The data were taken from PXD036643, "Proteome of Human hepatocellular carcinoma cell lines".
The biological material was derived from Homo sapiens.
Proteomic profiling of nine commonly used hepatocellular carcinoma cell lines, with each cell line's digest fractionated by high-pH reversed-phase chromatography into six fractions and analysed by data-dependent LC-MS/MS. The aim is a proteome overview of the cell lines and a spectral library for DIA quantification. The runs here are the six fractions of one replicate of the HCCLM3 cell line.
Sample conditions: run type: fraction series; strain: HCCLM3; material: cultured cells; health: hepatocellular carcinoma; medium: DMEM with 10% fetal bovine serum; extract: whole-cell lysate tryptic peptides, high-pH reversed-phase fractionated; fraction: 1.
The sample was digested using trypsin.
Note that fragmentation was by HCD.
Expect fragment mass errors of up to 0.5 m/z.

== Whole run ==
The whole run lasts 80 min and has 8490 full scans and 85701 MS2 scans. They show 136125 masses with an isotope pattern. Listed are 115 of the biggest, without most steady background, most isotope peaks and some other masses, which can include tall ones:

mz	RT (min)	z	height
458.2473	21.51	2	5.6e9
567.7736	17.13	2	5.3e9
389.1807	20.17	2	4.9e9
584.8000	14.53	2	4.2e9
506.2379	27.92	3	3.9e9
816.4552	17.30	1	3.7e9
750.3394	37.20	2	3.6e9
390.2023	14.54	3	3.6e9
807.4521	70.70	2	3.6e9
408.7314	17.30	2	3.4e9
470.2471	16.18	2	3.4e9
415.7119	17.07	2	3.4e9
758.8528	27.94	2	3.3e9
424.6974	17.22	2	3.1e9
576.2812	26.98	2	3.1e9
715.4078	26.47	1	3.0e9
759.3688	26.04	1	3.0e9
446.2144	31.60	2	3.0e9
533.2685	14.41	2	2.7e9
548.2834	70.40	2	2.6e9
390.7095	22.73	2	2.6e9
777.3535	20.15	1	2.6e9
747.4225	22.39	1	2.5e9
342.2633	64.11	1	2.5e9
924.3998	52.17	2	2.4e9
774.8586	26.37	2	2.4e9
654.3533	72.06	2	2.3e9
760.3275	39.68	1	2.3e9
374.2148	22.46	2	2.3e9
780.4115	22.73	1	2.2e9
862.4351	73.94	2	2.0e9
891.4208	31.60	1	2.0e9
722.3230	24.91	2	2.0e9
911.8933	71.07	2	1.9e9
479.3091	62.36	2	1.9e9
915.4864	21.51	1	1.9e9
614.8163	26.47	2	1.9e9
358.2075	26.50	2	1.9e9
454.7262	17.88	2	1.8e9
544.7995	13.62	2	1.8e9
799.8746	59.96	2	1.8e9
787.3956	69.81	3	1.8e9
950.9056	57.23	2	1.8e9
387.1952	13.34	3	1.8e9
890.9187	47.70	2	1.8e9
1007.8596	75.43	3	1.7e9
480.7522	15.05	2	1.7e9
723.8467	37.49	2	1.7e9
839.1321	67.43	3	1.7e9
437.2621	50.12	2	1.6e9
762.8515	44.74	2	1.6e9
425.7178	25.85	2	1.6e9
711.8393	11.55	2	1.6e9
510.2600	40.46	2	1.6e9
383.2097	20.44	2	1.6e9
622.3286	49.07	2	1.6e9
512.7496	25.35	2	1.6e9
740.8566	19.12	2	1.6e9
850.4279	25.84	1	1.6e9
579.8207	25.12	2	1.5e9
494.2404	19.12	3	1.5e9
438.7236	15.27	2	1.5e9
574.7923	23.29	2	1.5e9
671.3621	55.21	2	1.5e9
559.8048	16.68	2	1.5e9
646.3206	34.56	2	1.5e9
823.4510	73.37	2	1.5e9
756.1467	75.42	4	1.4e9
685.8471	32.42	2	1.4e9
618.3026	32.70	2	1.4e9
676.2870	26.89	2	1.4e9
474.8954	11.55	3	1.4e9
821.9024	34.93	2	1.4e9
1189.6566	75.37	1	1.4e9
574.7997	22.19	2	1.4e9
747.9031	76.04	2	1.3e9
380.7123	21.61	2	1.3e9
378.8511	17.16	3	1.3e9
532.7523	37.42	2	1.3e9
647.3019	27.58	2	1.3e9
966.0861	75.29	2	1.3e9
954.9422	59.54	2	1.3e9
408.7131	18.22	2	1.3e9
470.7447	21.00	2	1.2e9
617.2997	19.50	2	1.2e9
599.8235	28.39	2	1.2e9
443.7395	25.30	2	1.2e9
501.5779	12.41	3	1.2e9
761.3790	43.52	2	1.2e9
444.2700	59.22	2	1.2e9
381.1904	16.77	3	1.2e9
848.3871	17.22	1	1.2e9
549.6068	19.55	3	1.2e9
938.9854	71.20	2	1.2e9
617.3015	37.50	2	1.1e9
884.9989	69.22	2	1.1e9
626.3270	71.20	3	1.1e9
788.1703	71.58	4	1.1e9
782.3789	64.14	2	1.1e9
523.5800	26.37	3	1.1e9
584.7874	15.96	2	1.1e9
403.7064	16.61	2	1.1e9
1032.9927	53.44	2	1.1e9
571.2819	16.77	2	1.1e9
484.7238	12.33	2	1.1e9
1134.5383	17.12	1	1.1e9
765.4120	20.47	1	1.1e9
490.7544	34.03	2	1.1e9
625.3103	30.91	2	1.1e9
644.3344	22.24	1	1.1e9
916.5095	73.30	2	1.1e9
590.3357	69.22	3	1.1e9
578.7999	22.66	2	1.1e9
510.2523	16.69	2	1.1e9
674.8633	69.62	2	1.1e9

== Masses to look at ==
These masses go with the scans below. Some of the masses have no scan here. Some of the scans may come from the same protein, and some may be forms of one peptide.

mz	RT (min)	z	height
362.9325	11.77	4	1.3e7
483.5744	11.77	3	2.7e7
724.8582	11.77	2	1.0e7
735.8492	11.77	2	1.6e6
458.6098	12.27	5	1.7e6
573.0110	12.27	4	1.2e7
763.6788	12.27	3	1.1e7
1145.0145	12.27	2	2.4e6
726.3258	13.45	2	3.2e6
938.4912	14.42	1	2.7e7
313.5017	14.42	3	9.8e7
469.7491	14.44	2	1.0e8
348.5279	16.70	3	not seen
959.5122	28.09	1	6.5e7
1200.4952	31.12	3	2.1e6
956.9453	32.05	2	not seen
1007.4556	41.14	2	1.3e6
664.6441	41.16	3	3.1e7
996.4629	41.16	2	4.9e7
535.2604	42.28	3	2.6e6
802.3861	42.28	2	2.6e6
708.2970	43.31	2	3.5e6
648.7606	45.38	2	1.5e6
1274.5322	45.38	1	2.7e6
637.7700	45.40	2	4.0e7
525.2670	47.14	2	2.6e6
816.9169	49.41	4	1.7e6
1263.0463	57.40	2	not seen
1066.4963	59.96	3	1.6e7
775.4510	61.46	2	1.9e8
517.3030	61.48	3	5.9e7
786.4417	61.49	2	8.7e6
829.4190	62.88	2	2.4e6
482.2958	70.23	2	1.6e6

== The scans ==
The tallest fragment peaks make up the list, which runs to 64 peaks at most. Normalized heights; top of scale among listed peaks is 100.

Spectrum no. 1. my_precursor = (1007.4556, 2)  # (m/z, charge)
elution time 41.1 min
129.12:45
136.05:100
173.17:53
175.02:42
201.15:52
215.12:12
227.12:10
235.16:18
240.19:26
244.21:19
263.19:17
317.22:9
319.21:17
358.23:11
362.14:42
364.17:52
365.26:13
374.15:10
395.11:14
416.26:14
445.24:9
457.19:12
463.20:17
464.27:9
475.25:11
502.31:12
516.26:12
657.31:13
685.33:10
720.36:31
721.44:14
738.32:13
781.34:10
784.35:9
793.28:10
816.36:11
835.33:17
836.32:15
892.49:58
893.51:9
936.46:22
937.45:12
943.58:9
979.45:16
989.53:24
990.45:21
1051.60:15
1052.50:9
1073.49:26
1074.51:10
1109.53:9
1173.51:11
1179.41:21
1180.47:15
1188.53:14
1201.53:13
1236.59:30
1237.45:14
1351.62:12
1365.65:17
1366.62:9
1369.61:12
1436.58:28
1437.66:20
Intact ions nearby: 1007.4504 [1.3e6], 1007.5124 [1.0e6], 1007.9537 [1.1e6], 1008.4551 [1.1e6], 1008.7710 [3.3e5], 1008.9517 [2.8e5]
Likeliest peptide: SLYVAEYHSEPVEDEKP and a sodium ion in place of a proton (+21.982 Da), position not fixed by the fragments (prob. 0.90)
Fragment matches:
- imm(Y), 136.05
- a2, 173.17
- b2, 201.15
- y2-NH3, 227.12
- y2, 244.21
- b3, 364.17
- b3+i, 365.26
- b4-H2O, 445.24
- b4, 463.20
- b5-H2O, 516.26
- y6, 738.32
- y7, 835.33
- b10, 1179.41
- b10+i, 1180.47
- y10, 1188.53
- y11, 1351.62

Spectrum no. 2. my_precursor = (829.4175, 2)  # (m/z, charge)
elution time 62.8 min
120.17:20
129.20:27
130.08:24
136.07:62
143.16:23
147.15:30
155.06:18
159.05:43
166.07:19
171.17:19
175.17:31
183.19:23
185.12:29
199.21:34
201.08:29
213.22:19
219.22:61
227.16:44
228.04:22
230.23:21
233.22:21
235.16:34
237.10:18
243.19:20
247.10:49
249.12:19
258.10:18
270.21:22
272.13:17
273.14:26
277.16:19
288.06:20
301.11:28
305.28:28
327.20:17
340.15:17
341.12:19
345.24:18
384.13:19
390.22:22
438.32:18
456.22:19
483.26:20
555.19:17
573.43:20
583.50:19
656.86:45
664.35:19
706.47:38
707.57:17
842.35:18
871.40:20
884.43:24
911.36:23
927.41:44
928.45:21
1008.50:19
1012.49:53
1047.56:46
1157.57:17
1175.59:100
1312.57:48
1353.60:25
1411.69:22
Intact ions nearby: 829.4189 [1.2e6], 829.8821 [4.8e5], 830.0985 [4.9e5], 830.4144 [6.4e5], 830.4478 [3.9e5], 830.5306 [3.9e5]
Likeliest peptide: VFVHYTGWLLDGTK and a sodium ion in place of a proton (+21.982 Da), position not fixed by the fragments (prob. 0.90)
Fragment matches:
- imm(F), 120.17
- imm(Y), 136.07
- y1, 147.15
- imm(W), 159.05
- a2, 219.22
- b2, 247.10
- y3-NH3, 288.06
- y3, 305.28
- y8²⁺, 456.22
- b4, 483.26
- y5, 555.19
- y11²⁺, 656.86
- y12²⁺, 706.47
- y8, 911.36
- y9, 1012.49
- y10-H2O, 1157.57
- y10, 1175.59
- y11, 1312.57
- b11, 1353.60
- y12, 1411.69

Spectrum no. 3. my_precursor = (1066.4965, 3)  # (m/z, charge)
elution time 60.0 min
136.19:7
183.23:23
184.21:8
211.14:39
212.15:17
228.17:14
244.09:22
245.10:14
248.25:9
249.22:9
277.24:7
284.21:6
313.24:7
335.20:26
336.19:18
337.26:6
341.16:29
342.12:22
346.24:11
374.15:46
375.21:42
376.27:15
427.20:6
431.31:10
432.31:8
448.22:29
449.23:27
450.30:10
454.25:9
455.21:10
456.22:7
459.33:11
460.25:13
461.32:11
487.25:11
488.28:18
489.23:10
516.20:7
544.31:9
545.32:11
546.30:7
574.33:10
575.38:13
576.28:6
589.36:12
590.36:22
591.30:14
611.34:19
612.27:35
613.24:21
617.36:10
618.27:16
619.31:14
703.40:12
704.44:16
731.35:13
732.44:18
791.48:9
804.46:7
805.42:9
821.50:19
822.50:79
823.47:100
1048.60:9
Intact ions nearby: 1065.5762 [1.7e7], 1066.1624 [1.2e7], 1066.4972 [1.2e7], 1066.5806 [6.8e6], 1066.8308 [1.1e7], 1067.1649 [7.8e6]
Likeliest peptide: not identified

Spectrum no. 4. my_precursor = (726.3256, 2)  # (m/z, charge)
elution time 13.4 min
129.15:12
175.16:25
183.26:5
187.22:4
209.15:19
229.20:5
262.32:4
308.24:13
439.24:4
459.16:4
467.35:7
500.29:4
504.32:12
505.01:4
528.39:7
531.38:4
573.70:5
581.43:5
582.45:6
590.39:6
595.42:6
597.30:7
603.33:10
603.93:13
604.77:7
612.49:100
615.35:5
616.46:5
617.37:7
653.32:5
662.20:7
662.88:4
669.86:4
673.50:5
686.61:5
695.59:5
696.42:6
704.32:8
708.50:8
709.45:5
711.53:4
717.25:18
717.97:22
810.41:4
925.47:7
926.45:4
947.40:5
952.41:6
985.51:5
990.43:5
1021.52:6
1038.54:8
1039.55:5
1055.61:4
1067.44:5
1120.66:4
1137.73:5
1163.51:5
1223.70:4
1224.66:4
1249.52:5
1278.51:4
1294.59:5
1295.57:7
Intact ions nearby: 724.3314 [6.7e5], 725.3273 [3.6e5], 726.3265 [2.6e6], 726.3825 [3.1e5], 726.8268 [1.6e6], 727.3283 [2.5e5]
Likeliest peptide: IDSEGGVSANHTSR and a sodium ion in place of a proton (+21.982 Da), position not fixed by the fragments (prob. 0.90)
Fragment matches:
- y1, 175.16
- b2, 229.20
- y2, 262.32
- a4, 439.24
- b4, 467.35
- y4, 500.29
- b6, 581.43
- y5-NH3, 597.30
- y12-H2O²⁺, 603.33
- y12²⁺, 612.49
- b7-H2O, 662.20
- y13²⁺, 669.86
- precursor-H2O²⁺, 717.25
- a9, 810.41
- b10, 952.41
- y10, 985.51
- y12, 1223.70

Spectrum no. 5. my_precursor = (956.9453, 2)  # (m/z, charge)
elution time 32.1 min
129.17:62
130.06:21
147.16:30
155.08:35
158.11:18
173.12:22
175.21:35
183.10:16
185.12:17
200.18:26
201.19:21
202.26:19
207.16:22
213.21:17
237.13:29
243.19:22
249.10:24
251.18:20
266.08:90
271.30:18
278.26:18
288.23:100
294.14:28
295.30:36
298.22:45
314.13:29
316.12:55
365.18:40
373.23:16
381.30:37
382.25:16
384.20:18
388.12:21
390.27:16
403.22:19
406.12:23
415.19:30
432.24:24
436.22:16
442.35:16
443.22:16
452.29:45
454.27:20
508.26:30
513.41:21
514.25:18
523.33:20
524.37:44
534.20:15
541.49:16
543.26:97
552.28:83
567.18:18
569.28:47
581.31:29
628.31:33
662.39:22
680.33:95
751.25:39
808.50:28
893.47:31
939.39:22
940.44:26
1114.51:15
Likeliest peptide: KALEVEESNSEDEASFK via the M+1 peak (prob. 0.98)
Fragment matches:
- y1-H2O, 129.17
- y1, 147.16
- b2-NH3, 183.10
- b2, 200.18
- y2, 294.14
- b3-H2O, 295.30
- y3, 381.30
- b4, 442.35
- y4, 452.29
- a5, 513.41
- b5-H2O, 523.33
- b5-NH3, 524.37
- b5, 541.49
- y5, 581.31

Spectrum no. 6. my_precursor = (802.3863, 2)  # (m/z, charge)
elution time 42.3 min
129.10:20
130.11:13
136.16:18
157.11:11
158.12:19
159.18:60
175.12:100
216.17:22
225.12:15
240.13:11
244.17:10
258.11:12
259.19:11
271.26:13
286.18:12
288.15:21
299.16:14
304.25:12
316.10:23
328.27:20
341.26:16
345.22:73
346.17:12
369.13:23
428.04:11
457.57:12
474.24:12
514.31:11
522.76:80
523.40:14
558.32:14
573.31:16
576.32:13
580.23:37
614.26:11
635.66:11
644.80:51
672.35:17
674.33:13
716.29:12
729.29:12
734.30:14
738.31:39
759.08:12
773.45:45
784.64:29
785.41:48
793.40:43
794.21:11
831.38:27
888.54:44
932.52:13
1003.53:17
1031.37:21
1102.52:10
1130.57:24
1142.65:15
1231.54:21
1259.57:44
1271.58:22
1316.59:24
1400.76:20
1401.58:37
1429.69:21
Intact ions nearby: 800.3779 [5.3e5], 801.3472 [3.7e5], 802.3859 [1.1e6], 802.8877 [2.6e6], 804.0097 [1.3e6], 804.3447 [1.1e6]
Likeliest peptide: WEEDRDTVVEGLR (prob. 0.99)
Fragment matches:
- y1-H2O, 157.11
- y1-NH3, 158.12
- y1, 175.12
- y2-NH3, 271.26
- a2 or y2, 288.15
- b2, 316.10
- y3, 345.22
- y4, 474.24
- y9²⁺, 522.76
- y5, 573.31
- y10²⁺, 580.23
- y11²⁺, 644.80
- y6, 672.35
- b5, 716.29
- y7, 773.45
- precursor-H2O²⁺, 793.40
- b6, 831.38
- y8, 888.54
- b7, 932.52
- b8, 1031.37
- a9, 1102.52
- b9, 1130.57
- a10, 1231.54
- b10, 1259.57
- y11-NH3, 1271.58
- b11, 1316.59
- b12, 1429.69

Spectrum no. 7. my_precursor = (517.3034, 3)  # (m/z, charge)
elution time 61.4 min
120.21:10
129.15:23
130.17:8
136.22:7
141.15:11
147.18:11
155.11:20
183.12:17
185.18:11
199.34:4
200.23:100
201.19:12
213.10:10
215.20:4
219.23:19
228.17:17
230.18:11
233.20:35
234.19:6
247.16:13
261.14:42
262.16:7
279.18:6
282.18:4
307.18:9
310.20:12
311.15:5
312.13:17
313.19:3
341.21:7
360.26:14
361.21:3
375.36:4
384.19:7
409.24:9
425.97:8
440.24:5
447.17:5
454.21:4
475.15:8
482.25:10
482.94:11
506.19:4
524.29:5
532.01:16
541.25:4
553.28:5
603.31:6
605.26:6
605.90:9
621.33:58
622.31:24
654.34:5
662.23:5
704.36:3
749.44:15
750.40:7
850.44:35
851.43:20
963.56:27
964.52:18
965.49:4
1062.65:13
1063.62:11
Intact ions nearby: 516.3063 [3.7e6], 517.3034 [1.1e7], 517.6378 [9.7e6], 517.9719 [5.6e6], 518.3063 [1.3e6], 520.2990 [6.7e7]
Likeliest peptide: NILFVITKPDVYK (prob. 0.99)
Fragment matches:
- imm(F), 120.21
- y1-H2O, 129.15
- imm(Y), 136.22
- y1, 147.18
- a2, 200.23
- b2, 228.17
- y2, 310.20
- b3, 341.21
- y6²⁺, 375.36
- y3, 409.24
- y7²⁺, 425.97
- y8²⁺, 482.25
- y4-H2O, 506.19
- y4, 524.29
- y9²⁺, 532.01
- y5-H2O, 603.31
- y5, 621.33
- y5+i, 622.31
- y6, 749.44
- y6+i, 750.40
- y7, 850.44
- y7+i, 851.43
- y8, 963.56
- y8+i, 964.52
- y9, 1062.65
- y9+i, 1063.62

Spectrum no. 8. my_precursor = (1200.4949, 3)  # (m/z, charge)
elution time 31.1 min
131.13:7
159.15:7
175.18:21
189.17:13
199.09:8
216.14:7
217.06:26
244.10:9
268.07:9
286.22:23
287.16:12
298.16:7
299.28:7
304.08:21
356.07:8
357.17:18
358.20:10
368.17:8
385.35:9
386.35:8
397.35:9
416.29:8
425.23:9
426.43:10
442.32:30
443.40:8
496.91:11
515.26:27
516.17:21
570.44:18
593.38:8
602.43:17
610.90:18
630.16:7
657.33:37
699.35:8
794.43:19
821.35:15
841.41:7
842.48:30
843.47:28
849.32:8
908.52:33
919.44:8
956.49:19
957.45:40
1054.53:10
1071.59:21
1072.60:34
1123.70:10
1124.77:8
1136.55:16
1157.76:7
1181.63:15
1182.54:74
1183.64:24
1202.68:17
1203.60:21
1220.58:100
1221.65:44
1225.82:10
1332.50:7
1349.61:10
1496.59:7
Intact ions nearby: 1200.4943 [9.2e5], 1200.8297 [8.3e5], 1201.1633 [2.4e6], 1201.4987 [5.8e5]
Likeliest peptide: SESAQSSPSNSSSSSDSSSDSDFEPSQNHSQGPLR (prob. 0.90)
Fragment matches:
- y1, 175.18
- a2, 189.17
- b2-H2O, 199.09
- b2, 217.06
- b3, 304.08
- b4-H2O, 357.17
- y3-NH3, 368.17
- y3, 385.35
- y4-NH3, 425.23
- y4, 442.32
- y4+i, 443.40
- y5, 570.44
- y11²⁺, 610.90
- y6, 657.33
- y7, 794.43
- y8, 908.52
- b10-H2O, 957.45
- y10, 1123.70
- y10+i, 1124.77
- b24-H2O²⁺, 1181.63
- y22²⁺, 1182.54
- y11-H2O, 1202.68
- y11-NH3, 1203.60
- y11, 1220.58
- y11+i, 1221.65
- y23²⁺, 1225.82
- y12-NH3, 1332.50
- y12, 1349.61

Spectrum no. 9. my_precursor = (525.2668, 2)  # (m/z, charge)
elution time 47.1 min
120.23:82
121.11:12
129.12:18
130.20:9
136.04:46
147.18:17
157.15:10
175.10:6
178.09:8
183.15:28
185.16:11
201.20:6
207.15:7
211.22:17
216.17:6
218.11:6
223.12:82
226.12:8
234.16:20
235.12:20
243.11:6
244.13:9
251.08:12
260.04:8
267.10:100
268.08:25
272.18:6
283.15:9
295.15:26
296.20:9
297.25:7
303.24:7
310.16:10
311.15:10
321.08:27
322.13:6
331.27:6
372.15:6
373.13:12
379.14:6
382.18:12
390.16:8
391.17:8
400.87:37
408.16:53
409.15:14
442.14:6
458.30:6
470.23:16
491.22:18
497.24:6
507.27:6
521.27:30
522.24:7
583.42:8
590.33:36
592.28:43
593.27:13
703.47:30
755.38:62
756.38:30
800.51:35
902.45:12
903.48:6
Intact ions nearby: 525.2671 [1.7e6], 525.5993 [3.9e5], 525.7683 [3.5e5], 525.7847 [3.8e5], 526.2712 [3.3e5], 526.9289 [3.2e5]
Likeliest peptide: FFYAISSSK (prob. 0.99)
Fragment matches:
- y1-H2O, 129.12
- imm(Y), 136.04
- y1, 147.18
- y2-H2O, 216.17
- y2, 234.16
- a2, 267.10
- b2, 295.15
- y3-H2O, 303.24
- y3, 321.08
- y4-H2O, 390.16
- y4-NH3, 391.17
- y4, 408.16
- y4+i, 409.15
- b3, 458.30
- y5, 521.27
- y5+i, 522.24
- y6, 592.28
- y6+i, 593.27
- y7, 755.38
- y7+i, 756.38
- y8, 902.45

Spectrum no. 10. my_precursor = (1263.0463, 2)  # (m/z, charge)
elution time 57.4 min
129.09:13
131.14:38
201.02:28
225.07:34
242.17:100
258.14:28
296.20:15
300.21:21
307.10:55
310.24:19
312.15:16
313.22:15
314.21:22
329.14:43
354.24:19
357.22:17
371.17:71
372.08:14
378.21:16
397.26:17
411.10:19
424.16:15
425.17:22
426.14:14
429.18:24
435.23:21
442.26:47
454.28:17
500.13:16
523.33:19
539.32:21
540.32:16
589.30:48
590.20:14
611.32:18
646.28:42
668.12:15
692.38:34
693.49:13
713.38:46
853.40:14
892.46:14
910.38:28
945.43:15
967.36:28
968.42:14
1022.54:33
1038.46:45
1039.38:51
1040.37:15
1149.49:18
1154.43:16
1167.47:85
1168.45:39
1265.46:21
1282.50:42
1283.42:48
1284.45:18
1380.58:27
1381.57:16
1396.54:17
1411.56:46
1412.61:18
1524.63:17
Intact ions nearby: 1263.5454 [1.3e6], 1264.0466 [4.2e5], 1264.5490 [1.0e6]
Likeliest peptide: none found

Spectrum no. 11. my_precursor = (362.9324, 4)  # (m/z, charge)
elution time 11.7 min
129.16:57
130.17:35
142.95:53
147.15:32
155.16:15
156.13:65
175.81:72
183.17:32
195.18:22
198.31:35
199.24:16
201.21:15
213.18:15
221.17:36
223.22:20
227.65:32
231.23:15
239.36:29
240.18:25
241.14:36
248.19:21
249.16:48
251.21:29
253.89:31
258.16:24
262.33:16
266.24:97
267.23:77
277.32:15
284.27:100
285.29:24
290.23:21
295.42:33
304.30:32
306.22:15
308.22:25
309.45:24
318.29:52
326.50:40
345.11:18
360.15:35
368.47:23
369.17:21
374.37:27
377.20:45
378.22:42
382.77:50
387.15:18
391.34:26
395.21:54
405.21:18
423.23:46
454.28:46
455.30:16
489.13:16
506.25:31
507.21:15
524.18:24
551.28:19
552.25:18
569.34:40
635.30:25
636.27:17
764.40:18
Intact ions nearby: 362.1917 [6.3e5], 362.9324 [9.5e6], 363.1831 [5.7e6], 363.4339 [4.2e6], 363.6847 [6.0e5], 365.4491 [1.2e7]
Likeliest peptide: KEHQEEVDGLHK (prob. 0.99)
Fragment matches:
- y1-H2O, 129.16
- y1, 147.15
- b3²⁺, 198.31
- b2, 258.16
- b4²⁺, 262.33
- y2-H2O, 266.24
- y2, 284.27
- b3-H2O, 377.20
- b6²⁺, 391.34
- b3, 395.21
- y4, 454.28
- y4+i, 455.30
- y5-H2O, 551.28
- y5, 569.34
- b5-NH3, 635.30

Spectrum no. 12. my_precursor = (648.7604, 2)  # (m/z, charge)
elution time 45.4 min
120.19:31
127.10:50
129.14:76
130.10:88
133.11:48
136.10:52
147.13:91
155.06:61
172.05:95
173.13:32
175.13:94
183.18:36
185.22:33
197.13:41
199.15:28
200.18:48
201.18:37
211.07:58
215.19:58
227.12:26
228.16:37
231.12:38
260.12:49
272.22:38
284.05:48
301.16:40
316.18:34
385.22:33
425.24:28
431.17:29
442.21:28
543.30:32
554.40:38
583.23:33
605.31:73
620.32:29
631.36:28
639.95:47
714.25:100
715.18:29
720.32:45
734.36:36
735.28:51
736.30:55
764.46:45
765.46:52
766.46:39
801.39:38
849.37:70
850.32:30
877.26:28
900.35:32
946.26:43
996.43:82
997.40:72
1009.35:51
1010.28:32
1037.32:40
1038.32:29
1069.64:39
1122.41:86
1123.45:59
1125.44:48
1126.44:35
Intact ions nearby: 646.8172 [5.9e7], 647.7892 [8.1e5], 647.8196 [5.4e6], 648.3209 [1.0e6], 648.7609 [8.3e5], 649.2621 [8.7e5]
Likeliest peptide: GNEFEDYC(cam)LK with a sodium ion in place of a proton (+21.982 Da) (unlocalised) (prob. 0.90)
Fragment matches:
- imm(F), 120.19
- y1-H2O, 129.14
- imm(Y), 136.10
- y1, 147.13
- b2-NH3, 155.06
- b2, 172.05
- y2, 260.12
- b3, 301.16
- y6²⁺, 425.24
- b4-NH3, 431.17
- y4, 583.23
- y9²⁺, 620.32
- precursor-H2O²⁺, 639.95
- b6, 714.25
- b6+i, 715.18
- y5, 720.32
- y6, 849.37
- y6+i, 850.32
- b7, 877.26
- y7, 996.43
- b8, 1037.32
- b8+i, 1038.32
- y8, 1125.44
- y8+i, 1126.44

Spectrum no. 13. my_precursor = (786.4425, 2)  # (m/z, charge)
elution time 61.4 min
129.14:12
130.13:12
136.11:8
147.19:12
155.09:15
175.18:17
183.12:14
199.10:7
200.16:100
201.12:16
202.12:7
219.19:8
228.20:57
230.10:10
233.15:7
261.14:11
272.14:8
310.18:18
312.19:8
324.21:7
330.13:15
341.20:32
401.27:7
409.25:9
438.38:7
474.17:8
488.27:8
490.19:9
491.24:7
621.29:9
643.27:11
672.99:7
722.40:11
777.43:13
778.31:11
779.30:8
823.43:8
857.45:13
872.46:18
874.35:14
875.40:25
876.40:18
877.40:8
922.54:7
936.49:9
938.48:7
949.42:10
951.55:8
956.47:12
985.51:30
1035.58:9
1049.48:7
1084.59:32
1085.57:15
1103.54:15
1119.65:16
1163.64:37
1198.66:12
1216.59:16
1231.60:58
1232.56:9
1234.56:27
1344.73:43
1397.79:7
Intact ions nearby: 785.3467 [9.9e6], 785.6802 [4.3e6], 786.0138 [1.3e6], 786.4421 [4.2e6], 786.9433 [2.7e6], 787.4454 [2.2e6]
Likeliest peptide: no reliable match

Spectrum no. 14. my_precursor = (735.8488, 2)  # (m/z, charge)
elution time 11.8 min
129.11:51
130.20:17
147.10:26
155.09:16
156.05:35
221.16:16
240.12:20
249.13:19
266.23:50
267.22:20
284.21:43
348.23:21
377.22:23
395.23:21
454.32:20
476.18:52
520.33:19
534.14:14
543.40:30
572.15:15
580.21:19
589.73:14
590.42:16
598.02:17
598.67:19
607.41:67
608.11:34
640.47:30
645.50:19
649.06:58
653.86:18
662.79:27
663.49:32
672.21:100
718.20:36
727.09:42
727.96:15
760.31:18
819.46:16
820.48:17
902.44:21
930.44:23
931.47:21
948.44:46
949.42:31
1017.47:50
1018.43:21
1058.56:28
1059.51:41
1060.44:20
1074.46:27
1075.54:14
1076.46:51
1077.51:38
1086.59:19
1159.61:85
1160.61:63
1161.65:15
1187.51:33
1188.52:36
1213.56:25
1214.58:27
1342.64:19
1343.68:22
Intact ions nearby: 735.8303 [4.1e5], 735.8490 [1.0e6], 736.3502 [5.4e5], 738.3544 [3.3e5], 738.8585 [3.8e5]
Relative to scan 11, this peptide measures about 21.98 Da heavier. Recurring here: that scan's b3, y1, y2 and y4.
Likeliest peptide: KEHQEEVDGLHK + a sodium ion in place of a proton (+21.982 Da) (site open) (prob. 0.90)
Fragment matches:
- y1-H2O, 129.11
- y1, 147.10
- b2-H2O, 240.12
- y2-H2O, 266.23
- y2, 284.21
- b3-H2O, 377.22
- b3, 395.23
- y4, 454.32
- y10²⁺, 607.41
- b11²⁺ or y11-H2O²⁺, 662.79
- y11²⁺, 672.21
- precursor-H2O²⁺, 727.09
- y7, 819.46
- b7, 902.44
- y8-H2O, 930.44
- y8, 948.44
- y8+i, 949.42
- b8, 1017.47
- b8+i, 1018.43
- y9-H2O, 1058.56
- b9, 1074.46
- b9+i, 1075.54
- y9, 1076.46
- y9+i, 1077.51
- b10, 1187.51
- y10, 1213.56
- y11, 1342.64

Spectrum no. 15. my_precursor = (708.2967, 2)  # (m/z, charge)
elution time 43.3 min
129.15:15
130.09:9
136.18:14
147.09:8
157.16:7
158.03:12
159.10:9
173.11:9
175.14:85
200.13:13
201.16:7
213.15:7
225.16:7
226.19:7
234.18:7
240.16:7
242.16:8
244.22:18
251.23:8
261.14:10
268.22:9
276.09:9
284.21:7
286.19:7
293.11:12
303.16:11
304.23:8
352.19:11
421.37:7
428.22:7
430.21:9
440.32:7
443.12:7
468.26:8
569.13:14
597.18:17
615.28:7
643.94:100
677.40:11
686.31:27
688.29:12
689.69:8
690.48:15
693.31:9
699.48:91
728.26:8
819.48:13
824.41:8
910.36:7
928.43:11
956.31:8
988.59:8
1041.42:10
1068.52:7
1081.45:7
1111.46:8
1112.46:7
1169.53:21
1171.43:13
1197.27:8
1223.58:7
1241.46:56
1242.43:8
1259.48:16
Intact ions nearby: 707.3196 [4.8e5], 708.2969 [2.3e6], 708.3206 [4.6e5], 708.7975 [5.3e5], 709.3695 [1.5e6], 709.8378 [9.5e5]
Likeliest peptide: EGTGTEMPMIGDR + a sodium ion in place of a proton (+21.982 Da) (site open) (prob. 0.90)
Fragment matches:
- y1-H2O, 157.16
- y1-NH3, 158.03
- y1, 175.14
- b5-H2O, 428.22
- y4-NH3, 443.12
- b6, 597.18
- y11²⁺, 615.28
- y12²⁺, 643.94
- y6, 688.29
- precursor-H2O²⁺, 699.48
- b7, 728.26
- y7, 819.48
- b9, 956.31
- a10, 1041.42
- y10-NH3, 1111.46
- y10-NH3+i, 1112.46
- b12-H2O, 1223.58
- b12, 1241.46
- b12+i, 1242.43

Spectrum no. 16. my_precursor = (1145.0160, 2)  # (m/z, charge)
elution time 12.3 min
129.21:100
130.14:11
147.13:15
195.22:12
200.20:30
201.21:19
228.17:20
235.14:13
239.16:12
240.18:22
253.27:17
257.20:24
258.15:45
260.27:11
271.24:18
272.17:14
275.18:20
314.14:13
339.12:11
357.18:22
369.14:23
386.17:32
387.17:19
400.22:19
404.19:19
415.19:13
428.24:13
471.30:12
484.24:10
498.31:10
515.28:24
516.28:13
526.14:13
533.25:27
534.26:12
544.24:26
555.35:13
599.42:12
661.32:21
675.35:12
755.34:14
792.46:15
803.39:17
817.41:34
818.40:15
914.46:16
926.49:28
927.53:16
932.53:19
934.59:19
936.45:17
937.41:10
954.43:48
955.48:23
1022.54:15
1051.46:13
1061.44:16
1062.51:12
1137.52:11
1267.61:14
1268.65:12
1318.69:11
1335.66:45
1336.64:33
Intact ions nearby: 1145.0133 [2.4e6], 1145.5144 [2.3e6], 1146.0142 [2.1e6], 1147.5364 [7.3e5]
Likeliest peptide: AKAEASSGDHPTDTEMKEEQK (prob. 0.99)
Fragment matches:
- y1-H2O or y2-H2O²⁺, 129.21
- y1, 147.13
- b2, 200.20
- y2-H2O, 257.20
- y2-NH3, 258.15
- b3, 271.24
- y2, 275.18
- y3-H2O, 386.17
- b4, 400.22
- y3, 404.19
- b5, 471.30
- y4-H2O, 515.28
- y4, 533.25
- y4+i, 534.26
- y5, 661.32
- y6, 792.46
- b9, 817.41
- b9+i, 818.40
- b10-H2O, 936.45
- b10, 954.43
- b10+i, 955.48
- y8, 1022.54
- b11, 1051.46
- y9, 1137.52
- b13, 1267.61
- b13+i, 1268.65
- y11, 1335.66
- y11+i, 1336.64

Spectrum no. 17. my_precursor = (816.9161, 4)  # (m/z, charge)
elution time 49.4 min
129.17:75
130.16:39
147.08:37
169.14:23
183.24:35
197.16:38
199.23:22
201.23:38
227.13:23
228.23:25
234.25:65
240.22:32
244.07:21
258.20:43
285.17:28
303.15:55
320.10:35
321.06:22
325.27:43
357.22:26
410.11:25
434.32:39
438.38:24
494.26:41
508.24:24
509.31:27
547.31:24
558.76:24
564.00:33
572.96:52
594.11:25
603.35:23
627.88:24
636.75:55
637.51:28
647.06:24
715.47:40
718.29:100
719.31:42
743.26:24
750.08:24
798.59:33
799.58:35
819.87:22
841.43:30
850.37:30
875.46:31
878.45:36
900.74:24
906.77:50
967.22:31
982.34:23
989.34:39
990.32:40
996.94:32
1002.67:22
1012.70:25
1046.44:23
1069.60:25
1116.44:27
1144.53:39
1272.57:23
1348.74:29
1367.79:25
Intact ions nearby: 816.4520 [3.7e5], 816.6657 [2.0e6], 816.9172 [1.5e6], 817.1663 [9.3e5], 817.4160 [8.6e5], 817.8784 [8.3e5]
Likeliest peptide: YRPSVDC(cam)HEKPLNLSVGALHNC(cam)PAISLSK via the M+2 peak (prob. 0.95)
Fragment matches:
- y1-H2O, 129.17
- y1, 147.08
- y2, 234.25
- b2, 320.10
- y4, 434.32
- y8²⁺, 438.38
- b8²⁺, 508.24
- y5, 547.31
- b9²⁺, 572.96
- b5, 603.35
- b10²⁺, 636.75
- y7, 715.47
- b6, 718.29
- b6+i, 719.31
- b22³⁺ or a7, 850.37
- y8, 875.46
- b7, 878.45
- y9, 989.34
- b18²⁺, 1012.70
- a9 or y21-NH3²⁺, 1116.44
- b9, 1144.53
- b10, 1272.57
- y13, 1367.79

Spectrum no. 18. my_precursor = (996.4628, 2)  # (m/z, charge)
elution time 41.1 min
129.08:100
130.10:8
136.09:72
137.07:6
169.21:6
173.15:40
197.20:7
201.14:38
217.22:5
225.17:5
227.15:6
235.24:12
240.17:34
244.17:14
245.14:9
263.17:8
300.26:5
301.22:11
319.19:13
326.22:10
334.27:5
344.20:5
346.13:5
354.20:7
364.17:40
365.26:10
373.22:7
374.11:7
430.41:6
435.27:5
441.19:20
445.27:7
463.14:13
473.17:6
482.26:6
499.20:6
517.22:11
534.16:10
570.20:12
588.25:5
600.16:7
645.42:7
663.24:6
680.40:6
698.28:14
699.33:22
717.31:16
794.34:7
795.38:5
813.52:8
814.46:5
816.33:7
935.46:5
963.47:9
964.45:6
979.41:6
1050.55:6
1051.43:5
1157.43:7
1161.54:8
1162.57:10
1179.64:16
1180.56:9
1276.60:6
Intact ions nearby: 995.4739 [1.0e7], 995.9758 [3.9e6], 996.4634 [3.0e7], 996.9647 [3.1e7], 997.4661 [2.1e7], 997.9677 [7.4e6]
Relative to scan 1, this peptide measures about 21.99 Da lighter. The peaks in common include that scan's b2, b3, b4, b10 and y2. Moved by the same mass: that scan's y7 to 813.52.
Likeliest peptide: SLYVAEYHSEPVEDEKP (prob. 0.99)
Fragment matches:
- imm(Y), 136.09
- a2, 173.15
- b2, 201.14
- y2-NH3, 227.15
- y2, 244.17
- b3-H2O, 346.13
- b3, 364.17
- b3+i, 365.26
- y3, 373.22
- a4, 435.27
- b4-H2O, 445.27
- b4, 463.14
- b8²⁺, 482.26
- b5-NH3 or b9-H2O²⁺, 517.22
- b5, 534.16
- y5-NH3, 600.16
- b6-H2O, 645.42
- b6, 663.24
- y6-H2O, 698.28
- y6-NH3, 699.33
- y7, 813.52
- y7+i, 814.46
- a8, 935.46
- b8, 963.47
- b8+i, 964.45
- b9, 1050.55
- b10-H2O, 1161.54
- b10, 1179.64
- b10+i, 1180.56
- b11, 1276.60

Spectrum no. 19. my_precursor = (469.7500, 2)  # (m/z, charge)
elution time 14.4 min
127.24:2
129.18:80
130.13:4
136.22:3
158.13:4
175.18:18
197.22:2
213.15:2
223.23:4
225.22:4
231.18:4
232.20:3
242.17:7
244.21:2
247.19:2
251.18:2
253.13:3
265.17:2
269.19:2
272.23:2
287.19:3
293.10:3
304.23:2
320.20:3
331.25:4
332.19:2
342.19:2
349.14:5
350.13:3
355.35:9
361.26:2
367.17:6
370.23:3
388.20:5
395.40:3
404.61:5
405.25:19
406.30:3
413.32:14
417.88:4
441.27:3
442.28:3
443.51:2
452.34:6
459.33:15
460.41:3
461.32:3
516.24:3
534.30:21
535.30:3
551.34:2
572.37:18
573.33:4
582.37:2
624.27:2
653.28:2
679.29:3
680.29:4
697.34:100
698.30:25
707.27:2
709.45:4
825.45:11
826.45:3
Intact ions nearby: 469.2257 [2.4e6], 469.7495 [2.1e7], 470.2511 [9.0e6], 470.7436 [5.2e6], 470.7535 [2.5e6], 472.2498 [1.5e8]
Likeliest peptide: LKYETER (prob. 0.99)
Fragment matches:
- imm(Y), 136.22
- y1-NH3, 158.13
- y1, 175.18
- b2-NH3, 225.22
- b2, 242.17
- y2-NH3, 287.19
- y2, 304.23
- y3 or b3, 405.25
- y6²⁺, 413.32
- y4 or b4, 534.30
- y5-H2O, 679.29
- y5-NH3, 680.29
- y5, 697.34
- y5+i, 698.30
- y6, 825.45
- y6+i, 826.45

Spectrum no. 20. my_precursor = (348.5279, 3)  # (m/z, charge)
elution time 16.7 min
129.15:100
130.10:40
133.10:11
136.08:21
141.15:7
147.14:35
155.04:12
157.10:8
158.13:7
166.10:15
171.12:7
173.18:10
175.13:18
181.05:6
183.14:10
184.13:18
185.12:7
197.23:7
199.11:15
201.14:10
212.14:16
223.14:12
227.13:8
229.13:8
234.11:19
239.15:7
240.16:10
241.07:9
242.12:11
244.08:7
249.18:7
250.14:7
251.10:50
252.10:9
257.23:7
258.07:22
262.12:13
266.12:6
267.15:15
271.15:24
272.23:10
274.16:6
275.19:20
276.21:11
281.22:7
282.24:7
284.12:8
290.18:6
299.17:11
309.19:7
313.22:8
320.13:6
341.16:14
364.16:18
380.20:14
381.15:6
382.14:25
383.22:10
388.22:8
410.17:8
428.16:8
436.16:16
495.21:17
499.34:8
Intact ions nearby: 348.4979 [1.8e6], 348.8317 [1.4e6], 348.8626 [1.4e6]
Likeliest peptide: EQELVQAVK (prob. 0.55) / VTRAFSFSK via the M+1 peak (prob. 0.15) / none of these (prob. 0.30)
The fragments do not clearly separate these candidates.
Fragment matches for the first candidate:
- y1-H2O, 129.15
- y1, 147.14
- y4²⁺, 223.14
- b4²⁺, 251.10
- b2, 258.07
- b6²⁺, 364.16

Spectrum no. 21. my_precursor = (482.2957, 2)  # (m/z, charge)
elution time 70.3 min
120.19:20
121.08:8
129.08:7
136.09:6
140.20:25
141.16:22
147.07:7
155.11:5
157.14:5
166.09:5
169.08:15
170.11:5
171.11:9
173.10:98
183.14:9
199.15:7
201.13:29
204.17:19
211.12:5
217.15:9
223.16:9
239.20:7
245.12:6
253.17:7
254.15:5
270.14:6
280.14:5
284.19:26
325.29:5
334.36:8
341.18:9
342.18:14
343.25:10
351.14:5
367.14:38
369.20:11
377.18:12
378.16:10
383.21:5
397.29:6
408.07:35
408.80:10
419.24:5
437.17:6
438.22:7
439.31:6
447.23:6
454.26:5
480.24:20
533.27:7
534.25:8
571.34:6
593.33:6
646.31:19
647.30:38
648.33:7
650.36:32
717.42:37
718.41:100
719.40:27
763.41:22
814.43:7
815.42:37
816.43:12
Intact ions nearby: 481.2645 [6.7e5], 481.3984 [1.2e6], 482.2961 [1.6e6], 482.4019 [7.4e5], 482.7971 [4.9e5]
Likeliest peptide: SLLGILYGK (prob. 0.99)
Fragment matches:
- y1-H2O, 129.08
- imm(Y), 136.09
- y1, 147.07
- a2, 173.10
- b2-H2O, 183.14
- b2, 201.13
- y2, 204.17
- y3, 367.14
- y4, 480.24
- y5, 593.33
- y6, 650.36
- y7, 763.41

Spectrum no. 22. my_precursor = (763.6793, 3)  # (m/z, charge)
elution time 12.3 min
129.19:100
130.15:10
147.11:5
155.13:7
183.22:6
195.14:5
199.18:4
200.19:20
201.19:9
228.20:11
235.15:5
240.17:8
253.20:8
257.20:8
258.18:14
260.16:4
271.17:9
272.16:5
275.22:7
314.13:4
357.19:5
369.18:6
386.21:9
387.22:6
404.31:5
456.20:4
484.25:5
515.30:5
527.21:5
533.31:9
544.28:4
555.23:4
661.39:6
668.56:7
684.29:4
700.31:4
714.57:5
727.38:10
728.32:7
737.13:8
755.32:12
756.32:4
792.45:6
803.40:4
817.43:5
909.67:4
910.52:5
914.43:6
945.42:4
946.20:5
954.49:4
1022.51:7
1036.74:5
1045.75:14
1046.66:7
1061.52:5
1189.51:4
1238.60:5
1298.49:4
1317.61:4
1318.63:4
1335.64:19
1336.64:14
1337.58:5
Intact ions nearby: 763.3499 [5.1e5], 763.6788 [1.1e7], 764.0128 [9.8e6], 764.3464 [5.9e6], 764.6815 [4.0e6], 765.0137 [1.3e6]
The same neutral mass as scan 16, at another charge and at about the same time. Shared peaks include that scan's y1, y2, y3, y4, y5, y6, y8 and y11.
Likeliest peptide: AKAEASSGDHPTDTEMKEEQK (prob. 0.99)
Fragment matches:
- y1-H2O, 129.19
- y1, 147.11
- b2-NH3, 183.22
- b2, 200.19
- b3-H2O, 253.20
- y2-H2O, 257.20
- y2-NH3, 258.18
- b3, 271.17
- y2, 275.22
- y3-H2O, 386.21
- y3, 404.31
- y4-H2O, 515.30
- y4, 533.31
- y5, 661.39
- y11²⁺, 668.56
- y6, 792.45
- b9, 817.43
- y17²⁺, 945.42
- b10, 954.49
- y8, 1022.51
- y19²⁺, 1045.75
- y10, 1238.60
- y11-H2O, 1317.61
- y11, 1335.64
- y11+i, 1336.64

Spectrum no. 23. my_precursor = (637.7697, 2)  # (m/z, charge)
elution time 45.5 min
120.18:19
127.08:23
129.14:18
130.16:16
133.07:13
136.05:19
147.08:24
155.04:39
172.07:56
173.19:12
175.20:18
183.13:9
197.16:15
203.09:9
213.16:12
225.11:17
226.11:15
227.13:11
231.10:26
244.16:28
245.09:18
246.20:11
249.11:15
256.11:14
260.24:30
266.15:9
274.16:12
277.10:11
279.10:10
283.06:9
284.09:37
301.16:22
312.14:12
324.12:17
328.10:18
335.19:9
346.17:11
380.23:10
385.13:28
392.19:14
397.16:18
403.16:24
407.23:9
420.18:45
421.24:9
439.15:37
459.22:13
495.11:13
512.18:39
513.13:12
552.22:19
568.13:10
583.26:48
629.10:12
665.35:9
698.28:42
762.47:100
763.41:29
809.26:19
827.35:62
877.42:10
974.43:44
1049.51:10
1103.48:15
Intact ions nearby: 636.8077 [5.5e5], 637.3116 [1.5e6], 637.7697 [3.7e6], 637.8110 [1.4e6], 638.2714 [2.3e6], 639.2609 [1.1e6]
Compared with scan 12, the neutral mass is about 21.98 Da lighter. Recurring here: scan 12's b2, b3, y1, y2 and y4. Shifted by that mass: that scan's y5 to 698.28, y6 to 827.35, y7 to 974.43, y8 to 1103.48.
Likeliest peptide: GNEFEDYC(cam)LK (prob. 0.99)
Fragment matches:
- imm(F), 120.18
- y1-H2O, 129.14
- imm(Y), 136.05
- y1, 147.08
- b2-NH3, 155.04
- b2, 172.07
- y2, 260.24
- b3-H2O, 283.06
- b3-NH3, 284.09
- b3, 301.16
- y3-NH3, 403.16
- y3, 420.18
- y3+i, 421.24
- y8²⁺, 552.22
- y4, 583.26
- y5, 698.28
- y6, 827.35
- y7, 974.43
- y8, 1103.48

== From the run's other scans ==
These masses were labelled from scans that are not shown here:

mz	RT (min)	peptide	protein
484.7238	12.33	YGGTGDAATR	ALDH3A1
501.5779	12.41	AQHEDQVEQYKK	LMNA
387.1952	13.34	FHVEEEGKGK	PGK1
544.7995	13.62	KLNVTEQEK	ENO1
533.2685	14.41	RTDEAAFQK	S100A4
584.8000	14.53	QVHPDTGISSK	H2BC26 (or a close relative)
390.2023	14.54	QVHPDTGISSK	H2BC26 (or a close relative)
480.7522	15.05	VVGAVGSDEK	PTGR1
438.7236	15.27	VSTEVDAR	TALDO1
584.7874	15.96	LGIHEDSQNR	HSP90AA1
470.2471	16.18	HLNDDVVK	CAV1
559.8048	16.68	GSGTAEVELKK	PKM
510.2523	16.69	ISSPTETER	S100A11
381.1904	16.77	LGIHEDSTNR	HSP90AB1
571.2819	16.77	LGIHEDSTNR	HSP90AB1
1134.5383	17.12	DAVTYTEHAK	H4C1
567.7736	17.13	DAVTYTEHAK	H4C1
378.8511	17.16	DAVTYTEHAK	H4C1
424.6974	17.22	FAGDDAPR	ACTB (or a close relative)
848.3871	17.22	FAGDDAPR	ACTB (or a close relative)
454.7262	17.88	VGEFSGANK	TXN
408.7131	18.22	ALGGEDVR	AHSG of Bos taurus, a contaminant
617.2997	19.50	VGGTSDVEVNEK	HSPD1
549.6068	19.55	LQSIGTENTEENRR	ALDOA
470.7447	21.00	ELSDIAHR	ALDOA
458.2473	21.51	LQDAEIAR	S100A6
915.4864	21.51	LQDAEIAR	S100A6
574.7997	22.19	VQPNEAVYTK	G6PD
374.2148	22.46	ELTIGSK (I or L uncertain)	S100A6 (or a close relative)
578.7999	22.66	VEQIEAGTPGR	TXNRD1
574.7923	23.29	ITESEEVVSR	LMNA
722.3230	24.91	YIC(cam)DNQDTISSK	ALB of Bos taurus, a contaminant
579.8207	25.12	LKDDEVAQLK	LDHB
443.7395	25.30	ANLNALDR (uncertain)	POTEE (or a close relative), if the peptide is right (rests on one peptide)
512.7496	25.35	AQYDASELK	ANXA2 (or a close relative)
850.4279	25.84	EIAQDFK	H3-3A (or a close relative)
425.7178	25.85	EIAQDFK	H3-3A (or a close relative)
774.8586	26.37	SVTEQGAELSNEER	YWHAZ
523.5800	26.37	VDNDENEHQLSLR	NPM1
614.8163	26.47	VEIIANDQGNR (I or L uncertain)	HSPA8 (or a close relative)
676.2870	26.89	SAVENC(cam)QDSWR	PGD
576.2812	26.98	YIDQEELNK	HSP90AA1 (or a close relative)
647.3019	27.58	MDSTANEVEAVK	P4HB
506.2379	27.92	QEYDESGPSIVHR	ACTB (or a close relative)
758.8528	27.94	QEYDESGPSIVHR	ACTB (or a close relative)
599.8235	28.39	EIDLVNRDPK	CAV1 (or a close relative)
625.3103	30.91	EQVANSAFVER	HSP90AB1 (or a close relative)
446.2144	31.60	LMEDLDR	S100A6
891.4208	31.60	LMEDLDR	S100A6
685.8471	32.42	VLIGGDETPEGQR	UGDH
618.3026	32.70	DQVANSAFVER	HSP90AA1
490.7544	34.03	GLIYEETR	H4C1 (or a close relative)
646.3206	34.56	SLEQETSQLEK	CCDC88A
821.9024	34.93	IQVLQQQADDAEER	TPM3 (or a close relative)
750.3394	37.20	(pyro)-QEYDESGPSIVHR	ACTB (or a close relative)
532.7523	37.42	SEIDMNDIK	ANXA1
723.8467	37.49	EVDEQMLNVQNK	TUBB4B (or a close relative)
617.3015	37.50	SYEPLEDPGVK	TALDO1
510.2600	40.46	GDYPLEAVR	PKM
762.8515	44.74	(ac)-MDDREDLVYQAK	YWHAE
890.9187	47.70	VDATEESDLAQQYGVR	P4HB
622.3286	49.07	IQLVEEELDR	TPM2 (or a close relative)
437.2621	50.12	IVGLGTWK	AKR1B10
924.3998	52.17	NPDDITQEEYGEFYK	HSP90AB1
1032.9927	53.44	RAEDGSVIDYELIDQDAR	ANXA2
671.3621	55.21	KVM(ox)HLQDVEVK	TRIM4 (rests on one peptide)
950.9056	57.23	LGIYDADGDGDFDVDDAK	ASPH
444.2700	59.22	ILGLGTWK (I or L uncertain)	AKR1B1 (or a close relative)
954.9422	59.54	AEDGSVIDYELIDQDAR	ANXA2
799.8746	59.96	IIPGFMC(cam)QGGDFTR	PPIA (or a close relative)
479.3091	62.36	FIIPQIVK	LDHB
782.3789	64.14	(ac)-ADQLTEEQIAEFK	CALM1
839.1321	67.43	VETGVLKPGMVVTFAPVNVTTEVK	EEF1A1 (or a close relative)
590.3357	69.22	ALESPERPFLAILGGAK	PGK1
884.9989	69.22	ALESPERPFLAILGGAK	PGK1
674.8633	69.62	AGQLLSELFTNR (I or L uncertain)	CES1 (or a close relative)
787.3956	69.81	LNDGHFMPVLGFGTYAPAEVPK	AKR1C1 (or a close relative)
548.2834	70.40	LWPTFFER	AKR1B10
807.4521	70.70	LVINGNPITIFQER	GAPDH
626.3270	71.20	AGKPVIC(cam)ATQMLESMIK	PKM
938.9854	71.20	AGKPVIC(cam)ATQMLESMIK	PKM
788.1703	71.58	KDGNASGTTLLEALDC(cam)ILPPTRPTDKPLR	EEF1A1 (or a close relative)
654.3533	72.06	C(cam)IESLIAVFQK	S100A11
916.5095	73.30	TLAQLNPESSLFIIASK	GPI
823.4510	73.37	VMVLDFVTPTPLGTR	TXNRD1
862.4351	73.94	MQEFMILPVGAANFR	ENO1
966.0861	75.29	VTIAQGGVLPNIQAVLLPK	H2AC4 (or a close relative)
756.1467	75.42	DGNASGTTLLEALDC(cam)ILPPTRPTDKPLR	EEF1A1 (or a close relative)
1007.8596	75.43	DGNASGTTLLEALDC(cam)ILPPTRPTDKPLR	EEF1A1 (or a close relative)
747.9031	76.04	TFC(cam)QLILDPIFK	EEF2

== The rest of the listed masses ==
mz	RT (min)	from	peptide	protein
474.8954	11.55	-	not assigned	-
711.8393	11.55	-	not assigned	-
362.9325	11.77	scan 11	KEHQEEVDGLHK	KRT20 (or a close relative)
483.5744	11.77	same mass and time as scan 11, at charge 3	KEHQEEVDGLHK	KRT20 (or a close relative)
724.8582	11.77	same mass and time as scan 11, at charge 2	KEHQEEVDGLHK	KRT20 (or a close relative)
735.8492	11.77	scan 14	KEHQEEVDGLHK, carrying a sodium ion in place of a proton (+21.982 Da) at an undetermined site	KRT20 (or a close relative)
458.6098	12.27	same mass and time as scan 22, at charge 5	AKAEASSGDHPTDTEMKEEQK	FKBP4
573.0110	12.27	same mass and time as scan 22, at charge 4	AKAEASSGDHPTDTEMKEEQK	FKBP4
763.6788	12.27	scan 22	AKAEASSGDHPTDTEMKEEQK	FKBP4
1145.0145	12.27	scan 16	AKAEASSGDHPTDTEMKEEQK	FKBP4
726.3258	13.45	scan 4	IDSEGGVSANHTSR and a sodium ion in place of a proton (+21.982 Da), position not fixed by the fragments	HSD17B4
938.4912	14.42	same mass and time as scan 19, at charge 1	LKYETER	KRT20 (or a close relative)
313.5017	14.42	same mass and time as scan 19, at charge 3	LKYETER	KRT20 (or a close relative)
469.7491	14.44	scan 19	LKYETER	KRT20 (or a close relative)
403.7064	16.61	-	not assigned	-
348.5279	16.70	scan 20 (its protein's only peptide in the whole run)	EQELVQAVK (uncertain)	CASKIN1, if the peptide is right (rests on one peptide)
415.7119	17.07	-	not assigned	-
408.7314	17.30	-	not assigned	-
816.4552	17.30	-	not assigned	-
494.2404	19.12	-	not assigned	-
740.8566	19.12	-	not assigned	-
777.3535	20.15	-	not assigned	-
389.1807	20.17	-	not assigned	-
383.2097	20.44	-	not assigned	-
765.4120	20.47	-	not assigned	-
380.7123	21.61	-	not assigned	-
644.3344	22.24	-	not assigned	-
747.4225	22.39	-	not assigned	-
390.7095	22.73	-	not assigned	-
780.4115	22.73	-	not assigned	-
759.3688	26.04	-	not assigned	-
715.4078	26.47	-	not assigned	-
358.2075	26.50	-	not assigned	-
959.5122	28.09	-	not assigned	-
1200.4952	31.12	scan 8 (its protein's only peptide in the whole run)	SESAQSSPSNSSSSSDSSSDSDFEPSQNHSQGPLR	MLLT1 (rests on one peptide)
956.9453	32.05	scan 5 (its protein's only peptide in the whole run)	KALEVEESNSEDEASFK via the M+1 peak	MLLT1 (rests on one peptide)
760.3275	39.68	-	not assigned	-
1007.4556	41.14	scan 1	SLYVAEYHSEPVEDEKP, carrying a sodium ion in place of a proton (+21.982 Da) at an undetermined site	DDX6
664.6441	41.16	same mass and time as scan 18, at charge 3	SLYVAEYHSEPVEDEKP	DDX6
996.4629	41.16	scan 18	SLYVAEYHSEPVEDEKP	DDX6
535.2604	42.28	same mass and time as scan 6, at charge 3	WEEDRDTVVEGLR	AGPAT3
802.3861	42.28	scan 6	WEEDRDTVVEGLR	AGPAT3
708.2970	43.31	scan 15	EGTGTEMPMIGDR plus a sodium ion in place of a proton (+21.982 Da), site not determined	FKBP4
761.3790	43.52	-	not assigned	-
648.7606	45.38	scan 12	GNEFEDYC(cam)LK and a sodium ion in place of a proton (+21.982 Da), position not fixed by the fragments	DDX6
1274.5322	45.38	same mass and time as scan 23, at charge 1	GNEFEDYC(cam)LK	DDX6
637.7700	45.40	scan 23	GNEFEDYC(cam)LK	DDX6
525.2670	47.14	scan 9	FFYAISSSK	GPR89A
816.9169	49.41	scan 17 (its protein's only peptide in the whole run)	YRPSVDC(cam)HEKPLNLSVGALHNC(cam)PAISLSK via the M+2 peak	ZNF217 (rests on one peptide)
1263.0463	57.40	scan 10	not assigned	-
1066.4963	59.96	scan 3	not assigned	-
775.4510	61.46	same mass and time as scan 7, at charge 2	NILFVITKPDVYK	NACA (or a close relative)
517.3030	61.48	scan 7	NILFVITKPDVYK	NACA (or a close relative)
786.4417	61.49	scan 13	not assigned	-
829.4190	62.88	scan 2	VFVHYTGWLLDGTK + a sodium ion in place of a proton (+21.982 Da) (site open)	FKBP4
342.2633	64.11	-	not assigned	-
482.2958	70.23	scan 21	SLLGILYGK	AGPAT3
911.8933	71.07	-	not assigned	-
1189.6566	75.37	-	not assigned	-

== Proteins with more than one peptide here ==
- Scans 1, 12, 18 and 23: 2 peptides of Probable ATP-dependent RNA helicase DDX6 (DDX6, P26196). These scans cover residues 95-104 and 467-483 of its 483 residues.
- Scans 2, 15, 16 and 22: 3 peptides of Peptidyl-prolyl cis-trans isomerase FKBP4 (FKBP4, Q02790). These scans cover residues 40-66 and 425-445 of its 459 residues.
- Scans 5 and 8: 2 peptides of Protein ENL (MLLT1, Q03111). These scans cover residues 352-403 of its 559 residues.
- Scans 6 and 21: 2 peptides of 1-acyl-sn-glycerol-3-phosphate acyltransferase gamma (AGPAT3, Q9NRZ7). These scans cover residues 148-160 and 239-247 of its 376 residues.
- Scans 11, 14 and 19: 2 peptides of Keratin, type I cytoskeletal 20 (KRT20, P35900). These scans cover residues 157-163 and 206-217 of its 424 residues.